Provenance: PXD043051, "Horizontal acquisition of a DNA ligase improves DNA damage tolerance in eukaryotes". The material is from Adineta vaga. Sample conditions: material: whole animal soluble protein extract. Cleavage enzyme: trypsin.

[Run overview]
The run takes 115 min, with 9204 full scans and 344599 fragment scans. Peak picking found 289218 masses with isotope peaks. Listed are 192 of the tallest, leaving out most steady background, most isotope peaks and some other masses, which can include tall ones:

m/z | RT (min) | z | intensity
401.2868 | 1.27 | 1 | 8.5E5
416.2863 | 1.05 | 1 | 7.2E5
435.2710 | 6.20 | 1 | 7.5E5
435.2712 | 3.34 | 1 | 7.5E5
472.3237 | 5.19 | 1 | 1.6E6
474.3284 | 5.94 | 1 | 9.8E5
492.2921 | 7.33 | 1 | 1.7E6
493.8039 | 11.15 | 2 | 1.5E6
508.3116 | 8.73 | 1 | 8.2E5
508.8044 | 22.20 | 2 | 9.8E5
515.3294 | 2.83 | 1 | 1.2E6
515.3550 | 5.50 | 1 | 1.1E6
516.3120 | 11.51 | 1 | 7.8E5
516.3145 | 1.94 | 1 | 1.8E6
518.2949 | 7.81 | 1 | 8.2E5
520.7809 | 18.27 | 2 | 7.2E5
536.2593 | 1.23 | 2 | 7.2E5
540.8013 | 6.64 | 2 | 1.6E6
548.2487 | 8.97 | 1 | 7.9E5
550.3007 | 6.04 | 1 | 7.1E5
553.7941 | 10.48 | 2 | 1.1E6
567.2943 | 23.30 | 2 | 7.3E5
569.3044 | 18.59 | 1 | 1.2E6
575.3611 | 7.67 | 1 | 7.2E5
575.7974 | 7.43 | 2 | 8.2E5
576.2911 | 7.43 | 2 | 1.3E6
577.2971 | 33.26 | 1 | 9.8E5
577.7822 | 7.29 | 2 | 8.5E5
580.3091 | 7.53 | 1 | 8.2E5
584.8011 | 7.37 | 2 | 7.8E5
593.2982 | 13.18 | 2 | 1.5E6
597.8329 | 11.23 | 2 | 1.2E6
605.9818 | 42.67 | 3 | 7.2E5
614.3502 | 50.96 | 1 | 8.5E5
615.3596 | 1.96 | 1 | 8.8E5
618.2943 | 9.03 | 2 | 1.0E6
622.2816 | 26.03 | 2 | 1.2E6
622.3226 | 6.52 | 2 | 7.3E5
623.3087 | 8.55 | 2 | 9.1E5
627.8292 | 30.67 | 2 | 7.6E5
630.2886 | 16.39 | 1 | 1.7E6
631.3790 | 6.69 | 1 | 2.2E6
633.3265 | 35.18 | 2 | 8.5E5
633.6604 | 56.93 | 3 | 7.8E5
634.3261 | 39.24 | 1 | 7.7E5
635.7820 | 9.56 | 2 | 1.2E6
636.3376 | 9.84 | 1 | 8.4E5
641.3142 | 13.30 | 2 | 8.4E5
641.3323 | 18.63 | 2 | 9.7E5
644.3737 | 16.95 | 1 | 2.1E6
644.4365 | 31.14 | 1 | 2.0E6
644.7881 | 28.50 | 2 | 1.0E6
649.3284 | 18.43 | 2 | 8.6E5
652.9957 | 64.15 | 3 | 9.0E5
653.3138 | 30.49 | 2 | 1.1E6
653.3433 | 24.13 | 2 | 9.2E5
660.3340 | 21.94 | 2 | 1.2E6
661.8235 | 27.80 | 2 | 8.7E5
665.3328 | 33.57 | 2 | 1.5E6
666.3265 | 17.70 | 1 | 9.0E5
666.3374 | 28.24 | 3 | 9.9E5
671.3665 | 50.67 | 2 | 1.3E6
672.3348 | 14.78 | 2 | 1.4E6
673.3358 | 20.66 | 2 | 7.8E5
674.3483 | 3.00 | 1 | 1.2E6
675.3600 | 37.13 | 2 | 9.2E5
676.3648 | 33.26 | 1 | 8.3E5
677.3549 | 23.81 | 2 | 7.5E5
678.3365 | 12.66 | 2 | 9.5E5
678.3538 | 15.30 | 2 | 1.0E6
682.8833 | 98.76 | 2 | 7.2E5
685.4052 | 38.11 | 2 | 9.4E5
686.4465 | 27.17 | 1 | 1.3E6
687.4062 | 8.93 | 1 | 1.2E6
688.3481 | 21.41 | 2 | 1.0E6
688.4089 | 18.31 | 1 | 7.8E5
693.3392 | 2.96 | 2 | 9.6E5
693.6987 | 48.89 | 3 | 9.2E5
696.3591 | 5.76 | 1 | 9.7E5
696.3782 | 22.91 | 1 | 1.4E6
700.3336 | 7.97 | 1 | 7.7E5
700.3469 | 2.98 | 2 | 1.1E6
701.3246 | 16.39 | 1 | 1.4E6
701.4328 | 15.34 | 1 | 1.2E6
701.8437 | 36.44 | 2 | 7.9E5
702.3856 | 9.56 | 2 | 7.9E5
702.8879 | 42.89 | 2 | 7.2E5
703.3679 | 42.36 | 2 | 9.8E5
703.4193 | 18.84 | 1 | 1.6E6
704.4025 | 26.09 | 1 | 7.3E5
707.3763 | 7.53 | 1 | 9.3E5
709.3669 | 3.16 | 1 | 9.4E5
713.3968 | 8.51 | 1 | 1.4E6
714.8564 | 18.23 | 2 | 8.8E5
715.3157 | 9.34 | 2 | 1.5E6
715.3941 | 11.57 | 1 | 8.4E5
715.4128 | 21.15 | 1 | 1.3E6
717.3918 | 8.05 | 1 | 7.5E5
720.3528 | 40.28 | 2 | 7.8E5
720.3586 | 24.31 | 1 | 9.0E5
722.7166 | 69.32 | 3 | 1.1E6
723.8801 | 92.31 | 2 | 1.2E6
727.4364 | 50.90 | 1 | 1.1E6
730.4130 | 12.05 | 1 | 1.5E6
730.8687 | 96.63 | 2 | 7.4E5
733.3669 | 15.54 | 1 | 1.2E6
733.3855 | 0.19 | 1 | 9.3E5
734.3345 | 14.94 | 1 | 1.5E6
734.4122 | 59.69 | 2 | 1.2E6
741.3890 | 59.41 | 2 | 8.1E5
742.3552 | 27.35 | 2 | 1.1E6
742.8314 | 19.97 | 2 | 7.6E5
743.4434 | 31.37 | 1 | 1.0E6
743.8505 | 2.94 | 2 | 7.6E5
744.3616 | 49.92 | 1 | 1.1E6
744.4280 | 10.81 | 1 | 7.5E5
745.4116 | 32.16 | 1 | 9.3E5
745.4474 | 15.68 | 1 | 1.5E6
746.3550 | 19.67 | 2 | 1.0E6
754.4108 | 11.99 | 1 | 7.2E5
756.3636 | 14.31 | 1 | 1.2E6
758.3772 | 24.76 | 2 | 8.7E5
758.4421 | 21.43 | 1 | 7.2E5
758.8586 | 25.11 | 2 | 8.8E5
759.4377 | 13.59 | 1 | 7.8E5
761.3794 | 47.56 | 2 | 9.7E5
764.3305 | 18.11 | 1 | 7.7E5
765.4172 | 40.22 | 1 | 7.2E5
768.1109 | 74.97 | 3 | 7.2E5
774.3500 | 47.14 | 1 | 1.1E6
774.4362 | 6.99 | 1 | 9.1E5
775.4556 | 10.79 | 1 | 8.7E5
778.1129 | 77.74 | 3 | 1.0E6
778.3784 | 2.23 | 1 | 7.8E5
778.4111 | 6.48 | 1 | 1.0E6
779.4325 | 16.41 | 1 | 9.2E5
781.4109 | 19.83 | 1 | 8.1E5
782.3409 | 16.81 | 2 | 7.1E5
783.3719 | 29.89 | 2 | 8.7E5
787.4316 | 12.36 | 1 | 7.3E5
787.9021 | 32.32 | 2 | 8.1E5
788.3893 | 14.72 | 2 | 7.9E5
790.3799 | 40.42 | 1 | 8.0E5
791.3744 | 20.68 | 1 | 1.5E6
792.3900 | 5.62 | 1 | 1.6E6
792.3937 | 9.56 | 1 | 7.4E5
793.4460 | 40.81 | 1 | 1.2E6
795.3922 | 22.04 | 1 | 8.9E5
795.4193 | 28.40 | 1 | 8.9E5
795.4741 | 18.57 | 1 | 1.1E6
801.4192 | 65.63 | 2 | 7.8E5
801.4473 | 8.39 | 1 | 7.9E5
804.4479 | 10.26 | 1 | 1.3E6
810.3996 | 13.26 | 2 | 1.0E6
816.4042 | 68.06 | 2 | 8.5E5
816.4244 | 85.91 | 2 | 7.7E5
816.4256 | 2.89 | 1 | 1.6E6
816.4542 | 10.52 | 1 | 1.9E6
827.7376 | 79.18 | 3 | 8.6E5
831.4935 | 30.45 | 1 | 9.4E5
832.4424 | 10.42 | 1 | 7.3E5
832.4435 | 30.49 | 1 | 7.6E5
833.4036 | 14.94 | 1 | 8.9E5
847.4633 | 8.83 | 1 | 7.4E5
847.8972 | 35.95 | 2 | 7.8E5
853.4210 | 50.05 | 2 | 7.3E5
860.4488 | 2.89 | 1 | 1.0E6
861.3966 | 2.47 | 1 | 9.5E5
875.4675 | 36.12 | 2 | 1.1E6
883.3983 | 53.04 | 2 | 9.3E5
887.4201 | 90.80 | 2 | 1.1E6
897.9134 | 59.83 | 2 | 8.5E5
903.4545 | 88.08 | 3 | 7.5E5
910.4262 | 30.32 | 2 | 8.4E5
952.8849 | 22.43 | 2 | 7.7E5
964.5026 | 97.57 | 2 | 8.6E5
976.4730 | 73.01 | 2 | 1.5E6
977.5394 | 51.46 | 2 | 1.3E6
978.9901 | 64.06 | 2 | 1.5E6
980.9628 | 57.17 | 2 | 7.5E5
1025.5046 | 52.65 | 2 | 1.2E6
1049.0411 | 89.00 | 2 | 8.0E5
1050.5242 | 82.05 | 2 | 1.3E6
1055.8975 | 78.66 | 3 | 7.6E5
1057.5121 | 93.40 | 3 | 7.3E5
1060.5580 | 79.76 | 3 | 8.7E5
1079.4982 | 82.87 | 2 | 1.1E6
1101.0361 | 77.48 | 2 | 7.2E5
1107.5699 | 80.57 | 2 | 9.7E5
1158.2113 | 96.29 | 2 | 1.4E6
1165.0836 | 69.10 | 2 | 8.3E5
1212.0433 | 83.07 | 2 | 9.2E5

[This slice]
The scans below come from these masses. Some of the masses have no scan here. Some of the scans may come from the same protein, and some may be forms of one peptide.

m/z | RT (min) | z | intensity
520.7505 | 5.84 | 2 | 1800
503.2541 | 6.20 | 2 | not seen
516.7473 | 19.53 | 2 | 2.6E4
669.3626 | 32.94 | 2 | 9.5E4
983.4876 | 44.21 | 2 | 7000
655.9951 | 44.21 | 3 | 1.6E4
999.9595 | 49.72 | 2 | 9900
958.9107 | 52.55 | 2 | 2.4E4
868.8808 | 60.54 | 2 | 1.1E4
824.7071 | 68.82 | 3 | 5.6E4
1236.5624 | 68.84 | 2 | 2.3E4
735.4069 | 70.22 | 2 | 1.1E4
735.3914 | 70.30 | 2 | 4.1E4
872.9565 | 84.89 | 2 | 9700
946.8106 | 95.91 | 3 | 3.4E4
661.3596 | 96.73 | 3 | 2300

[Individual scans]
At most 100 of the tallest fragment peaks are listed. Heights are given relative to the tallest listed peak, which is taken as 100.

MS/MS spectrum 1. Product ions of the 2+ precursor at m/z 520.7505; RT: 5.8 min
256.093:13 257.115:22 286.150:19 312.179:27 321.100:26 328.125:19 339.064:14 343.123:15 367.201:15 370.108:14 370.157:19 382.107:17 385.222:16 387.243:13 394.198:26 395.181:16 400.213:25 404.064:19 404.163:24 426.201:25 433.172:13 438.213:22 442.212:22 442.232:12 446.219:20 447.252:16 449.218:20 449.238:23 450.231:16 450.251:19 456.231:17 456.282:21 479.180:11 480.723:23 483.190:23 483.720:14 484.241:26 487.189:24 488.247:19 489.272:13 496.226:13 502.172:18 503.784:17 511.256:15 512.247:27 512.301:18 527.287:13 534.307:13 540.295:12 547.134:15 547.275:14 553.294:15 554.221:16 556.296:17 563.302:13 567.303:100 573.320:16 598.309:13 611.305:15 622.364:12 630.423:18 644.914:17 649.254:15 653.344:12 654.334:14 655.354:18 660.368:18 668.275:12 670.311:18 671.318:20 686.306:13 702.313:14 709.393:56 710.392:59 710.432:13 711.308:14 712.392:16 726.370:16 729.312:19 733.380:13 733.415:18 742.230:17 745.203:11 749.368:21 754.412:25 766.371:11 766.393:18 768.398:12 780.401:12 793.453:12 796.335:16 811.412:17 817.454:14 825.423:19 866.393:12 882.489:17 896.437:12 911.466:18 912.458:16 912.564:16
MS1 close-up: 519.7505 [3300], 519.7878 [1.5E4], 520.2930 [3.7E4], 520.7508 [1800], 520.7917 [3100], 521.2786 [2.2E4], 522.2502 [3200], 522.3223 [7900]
Proposed peptide: ESDFIHHR (confidence 0.90)
Fragment annotation: y5 (709.39); y2 (312.18); y3 (449.24); b6 (729.31); y7 (911.47); y7^2 (456.23); b6-H2O (711.31); b7 (866.39); b4 (479.18)

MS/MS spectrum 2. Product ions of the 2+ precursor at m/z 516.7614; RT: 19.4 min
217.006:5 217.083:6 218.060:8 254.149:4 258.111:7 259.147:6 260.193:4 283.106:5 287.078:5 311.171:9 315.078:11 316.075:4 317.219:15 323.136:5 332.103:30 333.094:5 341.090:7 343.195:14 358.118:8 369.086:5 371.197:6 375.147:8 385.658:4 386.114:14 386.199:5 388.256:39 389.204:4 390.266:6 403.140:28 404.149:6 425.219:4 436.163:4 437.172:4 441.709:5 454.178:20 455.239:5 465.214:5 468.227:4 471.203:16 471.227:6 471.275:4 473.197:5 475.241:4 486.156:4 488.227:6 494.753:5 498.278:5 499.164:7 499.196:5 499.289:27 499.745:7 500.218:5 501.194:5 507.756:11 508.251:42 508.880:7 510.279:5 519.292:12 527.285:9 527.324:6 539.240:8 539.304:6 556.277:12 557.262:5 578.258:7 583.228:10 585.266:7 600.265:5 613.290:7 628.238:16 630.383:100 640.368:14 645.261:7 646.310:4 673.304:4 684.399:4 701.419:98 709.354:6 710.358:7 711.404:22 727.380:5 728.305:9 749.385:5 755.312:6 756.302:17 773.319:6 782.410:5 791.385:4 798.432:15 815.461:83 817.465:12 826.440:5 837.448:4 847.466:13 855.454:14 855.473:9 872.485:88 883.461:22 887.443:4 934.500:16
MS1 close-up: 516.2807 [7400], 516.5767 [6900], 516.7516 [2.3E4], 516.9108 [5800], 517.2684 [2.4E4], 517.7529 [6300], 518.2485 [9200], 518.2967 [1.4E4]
Proposed peptide: C(+57.02)GNAIEAGIK (confidence 0.99)
Fragment annotation: y6 (630.38); y7 (701.42); y9 (872.49); y8 (815.46); p-NH3^2 (508.25); y4 (388.26); b3 (332.10); b4 (403.14); y5-H2O (499.29); b8-NH3 (756.30); b6-NH3 (628.24); y8-NH3 (798.43); y3 (317.22); b4-NH3 (386.11); y9-NH3 (855.45); b3-NH3 (315.08); p-H2O^2 (507.76); a4 (375.15); b2 (218.06); b6 (645.26); int. EAG (258.11); b8-H2O (755.31); b8 (773.32); b5-NH3 (499.20); y7-NH3 (684.40); y2 (260.19)

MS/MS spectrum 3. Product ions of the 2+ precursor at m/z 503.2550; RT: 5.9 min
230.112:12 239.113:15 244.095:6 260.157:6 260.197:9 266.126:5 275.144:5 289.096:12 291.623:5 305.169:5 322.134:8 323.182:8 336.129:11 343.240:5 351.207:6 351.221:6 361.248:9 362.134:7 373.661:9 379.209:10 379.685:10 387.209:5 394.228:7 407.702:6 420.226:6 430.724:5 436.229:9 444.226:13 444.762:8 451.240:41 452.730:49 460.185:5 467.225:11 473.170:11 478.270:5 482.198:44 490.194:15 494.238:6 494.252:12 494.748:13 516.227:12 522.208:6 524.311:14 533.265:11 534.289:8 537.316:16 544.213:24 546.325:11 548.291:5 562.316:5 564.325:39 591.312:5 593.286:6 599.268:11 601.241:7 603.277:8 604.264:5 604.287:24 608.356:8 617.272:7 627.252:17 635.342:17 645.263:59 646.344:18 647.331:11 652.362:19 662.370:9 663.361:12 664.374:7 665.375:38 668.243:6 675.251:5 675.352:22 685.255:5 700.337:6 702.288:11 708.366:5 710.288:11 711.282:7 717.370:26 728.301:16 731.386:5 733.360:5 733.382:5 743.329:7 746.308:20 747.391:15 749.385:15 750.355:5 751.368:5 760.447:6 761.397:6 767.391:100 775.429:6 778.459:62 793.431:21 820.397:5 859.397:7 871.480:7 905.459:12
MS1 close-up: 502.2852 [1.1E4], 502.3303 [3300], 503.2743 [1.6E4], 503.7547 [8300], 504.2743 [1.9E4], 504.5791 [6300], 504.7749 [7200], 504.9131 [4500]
Proposed peptide: THDQYTLK (confidence 0.99)
Fragment annotation: y6 (767.39); b5 (645.26); y7^2 (452.73); b4 (482.20); int. HDQY (544.21); b6 (746.31); y5 (652.36); y5-NH3 (635.34); b5-H2O (627.25); b6-H2O (728.30); y6-H2O (749.39); b2 (239.11); y4 (524.31); p-NH3^2 (494.75); p-H2O^2 (494.25); b3-H2O (336.13); b6^2 (373.66); y2 (260.20); y3 (361.25); a5 (617.27); b7 (859.40); y6-NH3 (750.36); y3-H2O (343.24)

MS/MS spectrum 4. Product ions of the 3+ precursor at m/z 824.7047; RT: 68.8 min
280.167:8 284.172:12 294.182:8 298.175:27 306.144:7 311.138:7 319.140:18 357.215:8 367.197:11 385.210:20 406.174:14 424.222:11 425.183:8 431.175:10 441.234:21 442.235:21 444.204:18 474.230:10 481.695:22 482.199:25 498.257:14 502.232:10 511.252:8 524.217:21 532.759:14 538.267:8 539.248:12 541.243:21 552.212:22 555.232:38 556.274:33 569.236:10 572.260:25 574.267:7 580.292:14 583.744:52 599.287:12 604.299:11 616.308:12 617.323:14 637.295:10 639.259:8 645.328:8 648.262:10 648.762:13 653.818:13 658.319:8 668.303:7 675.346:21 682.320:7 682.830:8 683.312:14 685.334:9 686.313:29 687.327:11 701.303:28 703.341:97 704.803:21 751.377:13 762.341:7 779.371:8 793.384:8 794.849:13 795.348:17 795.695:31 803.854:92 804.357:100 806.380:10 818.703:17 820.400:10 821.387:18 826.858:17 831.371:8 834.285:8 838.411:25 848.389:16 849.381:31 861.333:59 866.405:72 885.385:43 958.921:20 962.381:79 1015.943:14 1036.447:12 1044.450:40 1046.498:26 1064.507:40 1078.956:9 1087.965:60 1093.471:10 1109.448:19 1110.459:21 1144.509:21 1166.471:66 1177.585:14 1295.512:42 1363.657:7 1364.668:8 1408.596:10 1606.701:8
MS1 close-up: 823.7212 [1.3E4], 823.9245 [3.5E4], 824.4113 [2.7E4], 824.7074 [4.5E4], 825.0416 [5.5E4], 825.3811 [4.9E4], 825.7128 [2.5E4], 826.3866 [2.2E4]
Proposed peptide: SPLSGNFYPTLEGFTC(+57.02)EQC(+57.02)HK (confidence 0.50); or PSLSGNFYPTLEGFTC(+57.02)EQC(+57.02)HK (confidence 0.45)
Fragment annotation (first sequence): y13^2 13C (804.36); b7 (703.34); y13^2 (803.85); y7 (962.38); b8 (866.41); y9 (1166.47); y18^2 (1087.97); y6 (861.33); y9^2 (583.74); y14^2 (885.39); y10 (1295.51); b10 (1064.51); y17^2 (1044.45); y8^2 (555.23); b6 (556.27); y20^3 (795.70); b8-NH3 (849.38); b7-NH3 (686.31); y5 (701.30); b3 (298.18); b10-H2O (1046.50); y7^2 13C (482.20); a8 (838.41); y4 (572.26); y7^2 (481.70); y19^2 (1144.51); b5 (442.24); y11^2 (704.80); y8 13C (1110.46); int. PTLE (441.23); a7 (675.35); b4 (385.21); y15^2 (958.92); y8 (1109.45); int. GNF (319.14); y3 (444.20); y13-NH3^2 (795.35); p-H2O^3 (818.70); b8-H2O (848.39); int. SGNF (406.17); b11 (1177.59); y16^2 (1015.94); int. PTLEG (498.26); y10^2 13C (648.76); y13-H2O^2 (794.85); int. PLSGNF (616.31); b6-NH3 (539.25); y2 (284.17); b5-H2O (424.22); b4-H2O (367.20); y10^2 (648.26); y6^2 (431.18); y11 (1408.60); y18-H2O^2 (1078.96); b7-H2O (685.33); b6-H2O (538.27); y10-H2O^2 (639.26); b3-H2O (280.17); int. NFY (425.18); int. PTLEGF (645.33); y13 (1606.70); b13 13C (1364.67); a4 (357.22); int. FY (311.14); b13 (1363.66); int. GFT (306.14)

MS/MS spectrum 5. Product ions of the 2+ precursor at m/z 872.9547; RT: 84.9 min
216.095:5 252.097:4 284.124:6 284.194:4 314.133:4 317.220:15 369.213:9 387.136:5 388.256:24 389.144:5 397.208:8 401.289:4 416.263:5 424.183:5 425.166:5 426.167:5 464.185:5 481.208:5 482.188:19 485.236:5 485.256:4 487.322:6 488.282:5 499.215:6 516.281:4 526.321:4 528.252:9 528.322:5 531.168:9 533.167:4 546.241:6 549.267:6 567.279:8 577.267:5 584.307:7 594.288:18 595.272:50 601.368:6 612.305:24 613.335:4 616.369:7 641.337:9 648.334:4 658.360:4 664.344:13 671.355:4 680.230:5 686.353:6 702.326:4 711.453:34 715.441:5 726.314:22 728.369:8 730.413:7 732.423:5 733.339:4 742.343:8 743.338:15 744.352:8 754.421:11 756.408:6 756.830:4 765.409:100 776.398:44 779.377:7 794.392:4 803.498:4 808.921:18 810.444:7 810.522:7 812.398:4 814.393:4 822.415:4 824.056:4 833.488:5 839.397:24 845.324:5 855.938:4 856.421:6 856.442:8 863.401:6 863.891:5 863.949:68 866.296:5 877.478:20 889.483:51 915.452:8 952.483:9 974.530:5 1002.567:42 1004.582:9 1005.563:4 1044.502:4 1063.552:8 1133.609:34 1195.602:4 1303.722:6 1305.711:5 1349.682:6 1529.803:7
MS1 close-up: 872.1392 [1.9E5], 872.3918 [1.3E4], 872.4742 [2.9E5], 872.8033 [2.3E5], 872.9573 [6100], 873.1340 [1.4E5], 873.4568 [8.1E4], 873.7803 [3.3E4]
Proposed peptide: QSPEGLMLLC(+57.02)EVALGK (confidence 0.99)
Fragment annotation: y14^2 (765.41); p-H2O^2 (863.95); y8 (889.48); b6-NH3 (595.27); y7 (776.40); y9 (1002.57); y10 (1133.61); b6 (612.31); b8-NH3 (839.40); y4 (388.26); b7-NH3 (726.31); b5-NH3 (482.19); y15^2 (808.92); b6-H2O (594.29); y3 (317.22); b7 (743.34); int. PEGLM (528.25); int. PEGLML (641.34); b9-NH3 (952.48); int. PEGL (397.21); a6 (584.31); y14 (1529.80); y6 (616.37); b5 (499.22); y12 (1303.72); y5 (487.32); y14-H2O^2 (756.41); b8 (856.42); int. PEG (284.12); b4-H2O (424.18); b4-NH3 (425.17); b5-H2O (481.21); b2 (216.10); int. SPE (314.13)
Looks chimeric with: EMQC(+57.02)MWFELEIAR (2+, m/z 871.89): y4 (488.28); y5 (601.37); y6 (730.41); b6 (866.30); y7 (877.48); y8 (1063.55)

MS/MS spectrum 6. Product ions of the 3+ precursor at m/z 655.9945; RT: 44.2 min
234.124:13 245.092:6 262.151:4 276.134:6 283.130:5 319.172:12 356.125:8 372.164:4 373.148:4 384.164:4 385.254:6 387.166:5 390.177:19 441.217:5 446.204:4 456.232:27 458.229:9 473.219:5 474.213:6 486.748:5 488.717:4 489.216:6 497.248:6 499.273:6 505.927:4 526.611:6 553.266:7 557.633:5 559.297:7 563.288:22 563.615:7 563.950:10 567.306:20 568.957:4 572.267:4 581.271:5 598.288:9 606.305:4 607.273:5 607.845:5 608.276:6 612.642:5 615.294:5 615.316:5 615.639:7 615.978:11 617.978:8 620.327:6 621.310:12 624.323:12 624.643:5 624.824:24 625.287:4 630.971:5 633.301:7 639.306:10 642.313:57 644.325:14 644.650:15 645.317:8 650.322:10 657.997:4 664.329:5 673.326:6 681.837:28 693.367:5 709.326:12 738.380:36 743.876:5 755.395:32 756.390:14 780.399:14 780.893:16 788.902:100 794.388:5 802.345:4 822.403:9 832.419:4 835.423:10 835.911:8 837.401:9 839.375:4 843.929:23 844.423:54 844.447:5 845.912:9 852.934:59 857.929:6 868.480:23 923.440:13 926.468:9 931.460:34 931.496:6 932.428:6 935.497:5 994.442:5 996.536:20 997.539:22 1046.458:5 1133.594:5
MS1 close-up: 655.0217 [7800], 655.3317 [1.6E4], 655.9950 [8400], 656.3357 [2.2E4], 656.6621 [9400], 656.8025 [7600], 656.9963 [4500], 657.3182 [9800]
Proposed peptide: NFQTLDNHQLLWHGSR (confidence 0.99)
Fragment annotation: y13^2 (788.90); y14^2 (852.93); y5 (642.31); y14-NH3^2 (844.42); y12^2 (738.38); y6 (755.40); y11^2 (681.84); y4 (456.23); y7 (868.48); y14-H2O^2 (843.93); y8 13C (997.54); y8 (996.54); y9^2 (567.31); b3 (390.18); a2 (234.12); y10^2 (624.32); y3 (319.17); p-NH3^3 (650.32); y15^2 (926.47); y15^3 (617.98); b2-NH3 (245.09); y11-NH3^2 (673.33); int. FQ (276.13); y9 (1133.59); y10-H2O^2 (615.32); b4-H2O (473.22); y2 (262.15); b3-NH3 (373.15); y14^3 (568.96); y5-NH3 (625.29); b3-H2O (372.16)

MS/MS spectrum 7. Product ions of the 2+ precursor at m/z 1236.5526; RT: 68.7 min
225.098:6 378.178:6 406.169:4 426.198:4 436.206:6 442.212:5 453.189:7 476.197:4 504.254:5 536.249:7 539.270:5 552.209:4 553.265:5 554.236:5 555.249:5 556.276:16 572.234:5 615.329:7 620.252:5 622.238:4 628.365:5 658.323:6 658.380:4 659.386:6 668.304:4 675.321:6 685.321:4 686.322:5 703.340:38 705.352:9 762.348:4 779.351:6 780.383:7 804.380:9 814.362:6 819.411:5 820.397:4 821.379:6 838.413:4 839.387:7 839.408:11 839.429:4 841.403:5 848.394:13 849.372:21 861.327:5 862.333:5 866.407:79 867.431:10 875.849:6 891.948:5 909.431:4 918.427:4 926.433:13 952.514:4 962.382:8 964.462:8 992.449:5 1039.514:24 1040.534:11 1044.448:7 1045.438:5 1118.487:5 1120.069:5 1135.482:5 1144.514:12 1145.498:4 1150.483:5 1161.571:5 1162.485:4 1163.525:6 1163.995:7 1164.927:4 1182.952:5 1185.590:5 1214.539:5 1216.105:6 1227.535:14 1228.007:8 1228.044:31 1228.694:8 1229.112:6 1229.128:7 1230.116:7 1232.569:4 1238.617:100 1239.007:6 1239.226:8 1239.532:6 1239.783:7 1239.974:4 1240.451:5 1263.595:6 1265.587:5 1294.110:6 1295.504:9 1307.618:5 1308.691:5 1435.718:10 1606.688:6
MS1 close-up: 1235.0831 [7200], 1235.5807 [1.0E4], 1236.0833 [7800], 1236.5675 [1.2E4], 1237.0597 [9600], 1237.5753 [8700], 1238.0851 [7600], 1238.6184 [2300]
Proposed peptide: SPLSGNFYPTLEGFTC(+57.02)EQC(+57.02)HK (confidence 0.90)
Fragment annotation: b8 (866.41); b7 (703.34); p-NH3^2 (1228.04); b8-NH3 (849.37); b6 (556.28); p-H2O^2 (1227.54); b8-H2O (848.39); y19^2 (1144.51); y10 (1295.50); y7 (962.38); y17^2 (1044.45); y13 (1606.69); y19-H2O^2 (1135.48); y6 13C (862.33); b7-NH3 (686.32); y6 (861.33); a8 (838.41); b7-H2O (685.32); int. SGNF (406.17)

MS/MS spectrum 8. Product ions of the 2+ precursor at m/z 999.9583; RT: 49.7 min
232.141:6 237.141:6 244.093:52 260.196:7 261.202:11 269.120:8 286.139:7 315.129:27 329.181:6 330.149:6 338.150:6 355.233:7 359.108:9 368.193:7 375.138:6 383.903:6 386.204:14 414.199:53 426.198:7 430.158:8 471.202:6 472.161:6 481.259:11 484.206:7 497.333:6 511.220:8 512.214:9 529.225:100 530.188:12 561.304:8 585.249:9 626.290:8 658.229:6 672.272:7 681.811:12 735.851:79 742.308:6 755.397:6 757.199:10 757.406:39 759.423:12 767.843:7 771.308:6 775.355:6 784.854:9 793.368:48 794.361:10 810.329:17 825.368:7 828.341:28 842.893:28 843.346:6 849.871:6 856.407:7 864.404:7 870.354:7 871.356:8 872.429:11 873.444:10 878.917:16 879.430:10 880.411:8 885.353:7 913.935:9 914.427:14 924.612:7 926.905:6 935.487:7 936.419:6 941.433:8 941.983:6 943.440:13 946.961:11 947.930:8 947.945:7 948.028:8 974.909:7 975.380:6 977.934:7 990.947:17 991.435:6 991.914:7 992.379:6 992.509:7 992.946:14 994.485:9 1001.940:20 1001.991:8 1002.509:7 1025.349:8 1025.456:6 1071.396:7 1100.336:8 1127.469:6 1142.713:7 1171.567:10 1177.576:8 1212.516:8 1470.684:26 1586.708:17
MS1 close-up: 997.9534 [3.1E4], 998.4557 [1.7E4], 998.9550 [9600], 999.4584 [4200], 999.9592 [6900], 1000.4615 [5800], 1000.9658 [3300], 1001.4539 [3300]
Proposed peptide: DGAAVDPDSGLEDTC(+57.02)HVLK (confidence 0.99)
Fragment annotation: b6 (529.23); y13^2 (735.85); b5 (414.20); b3 (244.09); y14^2 (793.37); y6 (757.41); b9 (828.34); y15^2 (842.89); b4 (315.13); y13 (1470.68); p-H2O^2 (990.95); b9-H2O (810.33); a5 (386.20); y7 (872.43); y10 (1171.57); y17^2 (913.94); y14-NH3^2 (784.85); b6-H2O (511.22); b7 (626.29); b10 (885.35); b17^2 (870.35); y2 (260.20); int. AVD (286.14); b18^2 (926.91); b12 (1127.47); p-NH3^2 (991.44)

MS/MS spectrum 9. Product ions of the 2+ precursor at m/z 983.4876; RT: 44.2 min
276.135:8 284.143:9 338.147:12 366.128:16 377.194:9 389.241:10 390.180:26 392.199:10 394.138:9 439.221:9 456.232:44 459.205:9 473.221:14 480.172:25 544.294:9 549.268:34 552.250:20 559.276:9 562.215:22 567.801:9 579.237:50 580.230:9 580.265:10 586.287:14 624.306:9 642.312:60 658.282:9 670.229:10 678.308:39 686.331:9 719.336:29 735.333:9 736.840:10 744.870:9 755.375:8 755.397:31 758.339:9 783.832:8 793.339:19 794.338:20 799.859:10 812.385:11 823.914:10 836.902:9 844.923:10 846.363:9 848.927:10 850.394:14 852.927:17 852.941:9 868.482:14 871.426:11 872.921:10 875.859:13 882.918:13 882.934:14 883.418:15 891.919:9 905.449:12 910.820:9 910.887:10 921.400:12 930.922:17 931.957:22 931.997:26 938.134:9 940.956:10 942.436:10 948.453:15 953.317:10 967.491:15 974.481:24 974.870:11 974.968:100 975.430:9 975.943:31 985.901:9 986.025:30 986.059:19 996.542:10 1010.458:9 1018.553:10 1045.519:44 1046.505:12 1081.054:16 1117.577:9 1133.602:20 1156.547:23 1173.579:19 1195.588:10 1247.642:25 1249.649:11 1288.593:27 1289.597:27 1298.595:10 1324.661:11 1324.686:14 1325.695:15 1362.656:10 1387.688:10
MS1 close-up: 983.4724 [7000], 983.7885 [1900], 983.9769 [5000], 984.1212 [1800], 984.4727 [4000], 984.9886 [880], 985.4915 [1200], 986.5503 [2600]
Same neutral mass as scan 6, at another charge and at about the same time. The peaks in common include scan 6's b3, y4, y5, y6, y7, y8 and y9.
Proposed peptide: NFQTLDNHQLLWHGSR (confidence 0.99)
Fragment annotation: p-NH3^2 (974.97); y5 (642.31); y4 (456.23); y6 (755.40); b6 (719.34); b3 (390.18); y10 (1247.64); p-H2O^2 (974.48); y9 (1133.60); b14^2 (852.93); b4-H2O (473.22); y7 (868.48); b11 (1324.66); y11 (1362.66); y8 (996.54); y5-H2O (624.31)

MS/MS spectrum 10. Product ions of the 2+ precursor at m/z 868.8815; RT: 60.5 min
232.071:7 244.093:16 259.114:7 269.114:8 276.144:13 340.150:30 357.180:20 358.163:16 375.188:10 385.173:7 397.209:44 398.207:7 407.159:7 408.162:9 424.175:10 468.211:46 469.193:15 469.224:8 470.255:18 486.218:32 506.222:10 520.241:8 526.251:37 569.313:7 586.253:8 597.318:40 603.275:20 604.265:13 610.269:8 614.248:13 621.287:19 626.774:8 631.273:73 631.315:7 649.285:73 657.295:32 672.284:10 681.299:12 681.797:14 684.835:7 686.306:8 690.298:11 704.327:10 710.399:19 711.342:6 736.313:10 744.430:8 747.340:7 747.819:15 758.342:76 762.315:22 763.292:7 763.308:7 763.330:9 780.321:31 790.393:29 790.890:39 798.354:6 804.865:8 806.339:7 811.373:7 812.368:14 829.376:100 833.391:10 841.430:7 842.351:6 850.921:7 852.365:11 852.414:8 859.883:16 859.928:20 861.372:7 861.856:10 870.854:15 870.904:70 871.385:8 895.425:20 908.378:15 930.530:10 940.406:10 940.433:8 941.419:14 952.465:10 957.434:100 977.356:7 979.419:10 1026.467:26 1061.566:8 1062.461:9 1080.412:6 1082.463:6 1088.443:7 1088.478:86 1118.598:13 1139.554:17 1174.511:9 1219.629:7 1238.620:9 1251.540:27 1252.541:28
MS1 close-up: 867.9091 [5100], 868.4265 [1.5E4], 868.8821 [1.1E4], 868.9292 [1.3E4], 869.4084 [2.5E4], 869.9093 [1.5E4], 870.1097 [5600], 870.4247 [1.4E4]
Proposed peptide: ELNEYMQATMESYK (confidence 0.75)
Fragment annotation: y8 (957.43); y7 (829.38); y9 (1088.48); y6 (758.34); b5-H2O (631.27); b5 (649.29); b4-H2O (468.21); y3 (397.21); y4 (526.25); y5 (657.30); b4 (486.22); b6 (780.32); b3-NH3 (340.15); y10 13C (1252.54); y10 (1251.54); b6-H2O (762.32); b3 (357.18); a5 (621.29); int. NE (244.09); p-H2O^2 (859.88); b4-NH3 (469.19); b7 (908.38); y12^2 (747.82); y11-H2O^2 (681.80); b8 (979.42); y8-NH3 (940.41); b9-H2O (1062.46); int. LNEY (520.24); b6-NH3 (763.29); int. NEY (407.16); y7-H2O (811.37)

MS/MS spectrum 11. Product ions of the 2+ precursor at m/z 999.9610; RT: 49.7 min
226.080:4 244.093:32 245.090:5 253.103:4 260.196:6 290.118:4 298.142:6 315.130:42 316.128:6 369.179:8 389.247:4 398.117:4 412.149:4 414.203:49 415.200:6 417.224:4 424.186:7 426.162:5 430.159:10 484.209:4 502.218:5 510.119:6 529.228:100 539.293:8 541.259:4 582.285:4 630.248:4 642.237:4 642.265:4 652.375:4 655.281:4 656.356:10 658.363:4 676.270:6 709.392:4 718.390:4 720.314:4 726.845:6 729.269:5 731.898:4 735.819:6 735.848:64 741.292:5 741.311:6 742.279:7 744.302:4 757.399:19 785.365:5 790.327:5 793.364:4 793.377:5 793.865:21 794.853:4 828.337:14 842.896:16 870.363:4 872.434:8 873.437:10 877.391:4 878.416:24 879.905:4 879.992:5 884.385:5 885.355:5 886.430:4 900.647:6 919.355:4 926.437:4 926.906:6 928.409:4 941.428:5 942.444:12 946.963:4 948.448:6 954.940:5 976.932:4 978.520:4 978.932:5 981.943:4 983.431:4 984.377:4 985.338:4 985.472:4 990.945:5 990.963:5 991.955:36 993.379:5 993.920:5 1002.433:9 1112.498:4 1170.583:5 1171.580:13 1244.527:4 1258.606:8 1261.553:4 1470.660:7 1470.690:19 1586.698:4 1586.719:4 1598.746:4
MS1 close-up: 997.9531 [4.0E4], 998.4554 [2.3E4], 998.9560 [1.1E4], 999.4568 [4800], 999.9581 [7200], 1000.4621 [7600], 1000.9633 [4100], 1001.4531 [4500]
Same precursor as scan 8 and at about the same time. Shared peaks include scan 8's y2, y6, y7, y10, y13, y13^2, y14^2 and y15^2.
Proposed peptide: DGAAVDPDSGLEDTC(+57.02)HVLK (confidence 0.99)
Fragment annotation: b6 (529.23); y13^2 (735.85); b5 (414.20); b4 (315.13); b3 (244.09); y16^2 (878.42); y6 (757.40); y13 (1470.69); y15^2 (842.90); b9 (828.34); y10 (1171.58); y18^2 (942.44); y5 (656.36); y11 (1258.61); y7 (872.43); y2 (260.20); b8 (741.31); y13-H2O^2 (726.85); b18^2 (926.91); p-H2O^2 (990.95); b10 (885.36); y14^2 (793.36); b17^2 (870.36); b3-H2O (226.08)

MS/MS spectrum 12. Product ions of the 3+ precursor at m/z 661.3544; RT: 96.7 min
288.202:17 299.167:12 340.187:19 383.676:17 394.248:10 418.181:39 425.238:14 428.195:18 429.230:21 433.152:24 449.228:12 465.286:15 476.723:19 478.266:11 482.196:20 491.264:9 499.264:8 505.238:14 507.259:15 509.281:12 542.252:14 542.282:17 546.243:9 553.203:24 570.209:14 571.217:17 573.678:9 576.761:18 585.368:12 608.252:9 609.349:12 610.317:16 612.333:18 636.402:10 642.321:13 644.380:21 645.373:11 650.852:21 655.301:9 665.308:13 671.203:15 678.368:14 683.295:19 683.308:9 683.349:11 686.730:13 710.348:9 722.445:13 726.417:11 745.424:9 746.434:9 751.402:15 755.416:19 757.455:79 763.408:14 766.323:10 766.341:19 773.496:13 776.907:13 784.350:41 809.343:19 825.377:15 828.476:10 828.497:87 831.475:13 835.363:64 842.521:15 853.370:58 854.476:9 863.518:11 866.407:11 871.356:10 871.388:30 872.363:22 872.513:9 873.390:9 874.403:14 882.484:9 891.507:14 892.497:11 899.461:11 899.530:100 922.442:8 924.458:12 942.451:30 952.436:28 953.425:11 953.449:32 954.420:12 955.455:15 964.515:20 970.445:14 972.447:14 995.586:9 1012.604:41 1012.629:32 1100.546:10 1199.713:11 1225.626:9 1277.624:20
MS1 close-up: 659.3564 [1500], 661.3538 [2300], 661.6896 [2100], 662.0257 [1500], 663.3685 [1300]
Proposed peptide: HSDETLTSVLAALNEIIR (confidence 0.99)
Fragment annotation: y8 (899.53); y7 (828.50); y6 (757.46); b8-H2O (853.37); b7 (784.35); y9 (1012.60); a9 (942.45); b8 (871.39); b9-H2O (952.44); y5 (644.38); b9-H2O^2 (476.72); b6 (683.30); b7-H2O (766.34); y2 (288.20); b7-H2O^2 (383.68); b9 (970.45); b5 (570.21); a6 (655.30); b12 (1225.63); y9-NH3 (995.59)

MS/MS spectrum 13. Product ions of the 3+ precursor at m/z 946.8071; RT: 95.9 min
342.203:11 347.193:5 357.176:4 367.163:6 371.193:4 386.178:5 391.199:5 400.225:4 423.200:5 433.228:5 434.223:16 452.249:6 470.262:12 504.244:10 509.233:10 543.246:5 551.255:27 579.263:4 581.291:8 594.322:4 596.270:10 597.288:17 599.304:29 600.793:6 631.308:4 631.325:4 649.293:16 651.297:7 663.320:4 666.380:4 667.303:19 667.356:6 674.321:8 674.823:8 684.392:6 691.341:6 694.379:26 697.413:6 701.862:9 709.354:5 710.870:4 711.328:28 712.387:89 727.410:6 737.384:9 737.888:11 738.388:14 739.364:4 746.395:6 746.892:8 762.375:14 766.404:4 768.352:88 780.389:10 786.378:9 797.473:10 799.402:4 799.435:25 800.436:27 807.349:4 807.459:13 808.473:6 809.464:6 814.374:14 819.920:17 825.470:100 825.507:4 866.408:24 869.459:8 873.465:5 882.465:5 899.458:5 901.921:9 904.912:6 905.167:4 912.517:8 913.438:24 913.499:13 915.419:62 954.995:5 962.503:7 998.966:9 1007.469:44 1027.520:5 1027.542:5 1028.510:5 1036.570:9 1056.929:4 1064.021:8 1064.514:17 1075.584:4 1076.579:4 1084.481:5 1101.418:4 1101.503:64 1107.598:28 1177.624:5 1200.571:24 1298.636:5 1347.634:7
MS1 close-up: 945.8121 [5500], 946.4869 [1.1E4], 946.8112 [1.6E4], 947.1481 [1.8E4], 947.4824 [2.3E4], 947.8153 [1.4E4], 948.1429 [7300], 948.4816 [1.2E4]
Proposed peptide: unknown

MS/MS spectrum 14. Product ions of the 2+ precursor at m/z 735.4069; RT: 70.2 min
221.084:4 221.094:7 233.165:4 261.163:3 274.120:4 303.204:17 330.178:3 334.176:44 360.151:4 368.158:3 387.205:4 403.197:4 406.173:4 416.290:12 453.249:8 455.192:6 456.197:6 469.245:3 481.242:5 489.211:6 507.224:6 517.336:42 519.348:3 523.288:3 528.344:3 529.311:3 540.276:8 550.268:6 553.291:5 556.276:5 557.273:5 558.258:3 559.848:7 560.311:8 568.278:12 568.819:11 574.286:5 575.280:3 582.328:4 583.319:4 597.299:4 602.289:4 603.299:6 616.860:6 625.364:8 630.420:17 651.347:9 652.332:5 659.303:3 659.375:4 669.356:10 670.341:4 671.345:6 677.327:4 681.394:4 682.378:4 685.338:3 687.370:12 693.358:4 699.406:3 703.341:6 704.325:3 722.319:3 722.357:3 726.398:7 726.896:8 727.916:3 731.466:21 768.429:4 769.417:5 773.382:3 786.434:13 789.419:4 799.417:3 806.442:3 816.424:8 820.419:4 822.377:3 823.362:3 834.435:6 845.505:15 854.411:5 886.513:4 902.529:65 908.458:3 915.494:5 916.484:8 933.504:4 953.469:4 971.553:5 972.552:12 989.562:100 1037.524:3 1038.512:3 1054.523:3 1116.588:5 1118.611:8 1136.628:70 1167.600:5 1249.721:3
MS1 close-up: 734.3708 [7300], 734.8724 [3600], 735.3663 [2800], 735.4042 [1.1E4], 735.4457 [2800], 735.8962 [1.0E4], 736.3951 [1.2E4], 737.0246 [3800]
Proposed peptide: YGIFSGNTITLVGK (confidence 0.99)
Fragment annotation: y10 (989.56); y11 (1136.63); y9 (902.53); b3 (334.18); y5 (517.34); y7 (731.47); y3 (303.20); y6 (630.42); y8 (845.51); y4 (416.29); b5 (568.28); y10-NH3 (972.55); y11^2 (568.82); y11-H2O (1118.61); a4 (453.25); y11-NH3^2 (560.31); p-NH3^2 (726.90); y12^2 (625.36); b2 (221.09); p-H2O^2 (726.40); b5-H2O (550.27); y12-NH3^2 (616.86); y10-H2O (971.55); b11 (1167.60); b4 (481.24); int. FSGN (406.17); int. SGNT (360.15); b9 (953.47); y12 (1249.72); b8-H2O (822.38); b10 (1054.52); b8-NH3 (823.36); b7-NH3 (722.32)

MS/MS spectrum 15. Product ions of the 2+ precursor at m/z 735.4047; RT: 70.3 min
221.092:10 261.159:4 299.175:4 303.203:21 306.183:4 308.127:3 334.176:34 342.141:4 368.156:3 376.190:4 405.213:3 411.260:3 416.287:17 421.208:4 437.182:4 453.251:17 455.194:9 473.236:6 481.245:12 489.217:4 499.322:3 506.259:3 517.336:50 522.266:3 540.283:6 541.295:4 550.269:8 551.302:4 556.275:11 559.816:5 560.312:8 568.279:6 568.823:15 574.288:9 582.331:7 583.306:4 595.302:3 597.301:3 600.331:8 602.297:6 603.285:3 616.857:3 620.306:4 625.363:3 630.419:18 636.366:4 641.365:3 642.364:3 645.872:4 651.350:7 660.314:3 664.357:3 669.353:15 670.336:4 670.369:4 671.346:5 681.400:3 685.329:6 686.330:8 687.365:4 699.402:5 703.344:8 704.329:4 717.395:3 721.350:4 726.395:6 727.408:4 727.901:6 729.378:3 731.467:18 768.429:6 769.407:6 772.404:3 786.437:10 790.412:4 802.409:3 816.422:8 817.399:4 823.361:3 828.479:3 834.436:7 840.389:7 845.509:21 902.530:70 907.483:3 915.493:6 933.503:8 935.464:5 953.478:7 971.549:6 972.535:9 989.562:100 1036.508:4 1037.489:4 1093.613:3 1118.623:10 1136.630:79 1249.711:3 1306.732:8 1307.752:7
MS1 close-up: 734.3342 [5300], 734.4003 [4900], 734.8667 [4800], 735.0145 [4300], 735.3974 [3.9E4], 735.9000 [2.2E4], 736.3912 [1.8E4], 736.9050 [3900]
The same precursor as scan 14 and at about the same time. Recurring here: scan 14's y7, y8, y9, y10, y11, y11^2, y12 and y12^2.
Proposed peptide: YGIFSGNTITLVGK (confidence 0.99)
Fragment annotation: y10 (989.56); y11 (1136.63); y9 (902.53); y5 (517.34); b3 (334.18); y3 (303.20); y8 (845.51); y7 (731.47); y6 (630.42); y4 (416.29); a4 (453.25); y11^2 (568.82); b4 (481.25); b2 (221.09); y11-H2O (1118.62); y10-NH3 (972.54); b5-H2O (550.27); y13 (1306.73); y11-NH3^2 (560.31); b9 (953.48); b8 (840.39); y10-H2O (971.55); a5 (540.28); b5 (568.28); p-H2O^2 (726.40); b9-H2O (935.46); y11-H2O^2 (559.82); a3 (306.18); int. IF (261.16); b10-H2O (1036.51); b10-NH3 (1037.49); b8-NH3 (823.36); y12 (1249.71); y12^2 (625.36); int. GIFS (405.21); y5-H2O (499.32); y8-NH3 (828.48)

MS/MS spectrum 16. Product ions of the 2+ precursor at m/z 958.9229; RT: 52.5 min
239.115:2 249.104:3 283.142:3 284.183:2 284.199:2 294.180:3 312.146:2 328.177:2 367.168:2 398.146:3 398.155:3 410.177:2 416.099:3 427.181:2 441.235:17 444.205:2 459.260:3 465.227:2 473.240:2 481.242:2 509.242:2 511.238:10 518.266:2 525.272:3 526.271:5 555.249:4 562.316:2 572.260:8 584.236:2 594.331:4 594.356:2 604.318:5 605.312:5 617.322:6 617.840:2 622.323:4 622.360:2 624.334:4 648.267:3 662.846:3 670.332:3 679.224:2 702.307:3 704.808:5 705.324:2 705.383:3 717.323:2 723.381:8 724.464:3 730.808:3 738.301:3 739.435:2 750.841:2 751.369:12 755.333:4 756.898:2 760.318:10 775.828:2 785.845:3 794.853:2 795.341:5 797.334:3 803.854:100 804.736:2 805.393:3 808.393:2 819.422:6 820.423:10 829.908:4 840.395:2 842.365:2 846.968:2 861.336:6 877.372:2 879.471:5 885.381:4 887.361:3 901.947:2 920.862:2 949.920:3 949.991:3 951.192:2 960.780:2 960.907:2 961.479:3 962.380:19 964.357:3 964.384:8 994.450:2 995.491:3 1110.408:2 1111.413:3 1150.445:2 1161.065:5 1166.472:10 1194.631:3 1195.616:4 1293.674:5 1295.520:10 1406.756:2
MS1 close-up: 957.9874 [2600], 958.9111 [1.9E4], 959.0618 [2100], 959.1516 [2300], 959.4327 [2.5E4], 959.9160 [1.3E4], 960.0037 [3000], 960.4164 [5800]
Compared with scan 7, the neutral mass is about 555.26 Da lighter. Recurring here: that scan's y6, y7 and y10.
Proposed peptide: FYPTLEGFTC(+57.02)EQC(+57.02)HK (confidence 0.99)
Fragment annotation: y13^2 (803.85); y7 (962.38); int. PTLE (441.24); b6 (751.37); y9 (1166.47); y10 (1295.52); y4 (572.26); y6 (861.34); y11^2 (704.81); b5-H2O (604.32); y13-NH3^2 (795.34); a5 (594.33); y14^2 (885.38); b5 (622.32); y12^2 (755.33); p-H2O^2 (949.92); y10^2 (648.27); a2 (283.14); y13-H2O^2 (794.85); b4 (509.24); b7 (808.39); y3 (444.21); y3-NH3 (427.18)

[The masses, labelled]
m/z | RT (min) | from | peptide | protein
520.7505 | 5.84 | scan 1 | ESDFIHHR | Catenin delta-2-like protein (A0A814WIQ5)
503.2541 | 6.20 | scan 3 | THDQYTLK | Poly [ADP-ribose] polymerase (A0A815TU48)
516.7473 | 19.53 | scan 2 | C(+57.02)GNAIEAGIK | LIM zinc-binding domain-containing protein (A0A813N1L4)
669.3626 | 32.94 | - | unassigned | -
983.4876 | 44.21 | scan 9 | NFQTLDNHQLLWHGSR | Poly [ADP-ribose] polymerase (A0A815TU48)
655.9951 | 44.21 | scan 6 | NFQTLDNHQLLWHGSR | Poly [ADP-ribose] polymerase (A0A815TU48)
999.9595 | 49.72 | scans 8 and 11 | DGAAVDPDSGLEDTC(+57.02)HVLK | Poly [ADP-ribose] polymerase (A0A815TU48)
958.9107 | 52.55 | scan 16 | FYPTLEGFTC(+57.02)EQC(+57.02)HK | LIM zinc-binding domain-containing protein (A0A813N1L4)
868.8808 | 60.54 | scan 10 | ELNEYMQATMESYK (uncertain) | -
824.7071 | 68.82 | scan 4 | SPLSGNFYPTLEGFTC(+57.02)EQC(+57.02)HK (uncertain) | LIM zinc-binding domain-containing protein (A0A813N1L4), if the peptide is right
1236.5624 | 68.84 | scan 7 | SPLSGNFYPTLEGFTC(+57.02)EQC(+57.02)HK | LIM zinc-binding domain-containing protein (A0A813N1L4)
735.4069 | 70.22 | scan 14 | YGIFSGNTITLVGK | Ubiquitin-like domain-containing protein (A0A815ZKW9)
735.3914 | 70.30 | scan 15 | YGIFSGNTITLVGK | Ubiquitin-like domain-containing protein (A0A815ZKW9)
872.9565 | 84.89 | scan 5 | QSPEGLMLLC(+57.02)EVALGK | Poly [ADP-ribose] polymerase (A0A815TU48)
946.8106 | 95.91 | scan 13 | unassigned | -
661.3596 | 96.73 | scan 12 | HSDETLTSVLAALNEIIR | Catenin delta-2-like protein (A0A814WIQ5)

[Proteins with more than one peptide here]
- Scans 1 and 12: 2 peptides of Catenin delta-2-like protein (EDS130_LOCUS42075, A0A814WIQ5, Adineta ricciae). These scans cover residues 781-798 and 859-866 of its 972 residues.
- Scans 2, 7 and 16: 3 peptides of LIM zinc-binding domain-containing protein (EDS130_LOCUS1227, A0A813N1L4, Adineta ricciae). These scans cover residues 43-63 and 72-81 of its 194 residues. Scan 4 may belong here too.
- Scans 3, 5, 6, 8, 9 and 11: 4 peptides of Poly [ADP-ribose] polymerase (EDS130_LOCUS43270, A0A815TU48, Adineta ricciae). These scans cover residues 526-544, 833-840, 858-873 and 921-936 of its 1022 residues.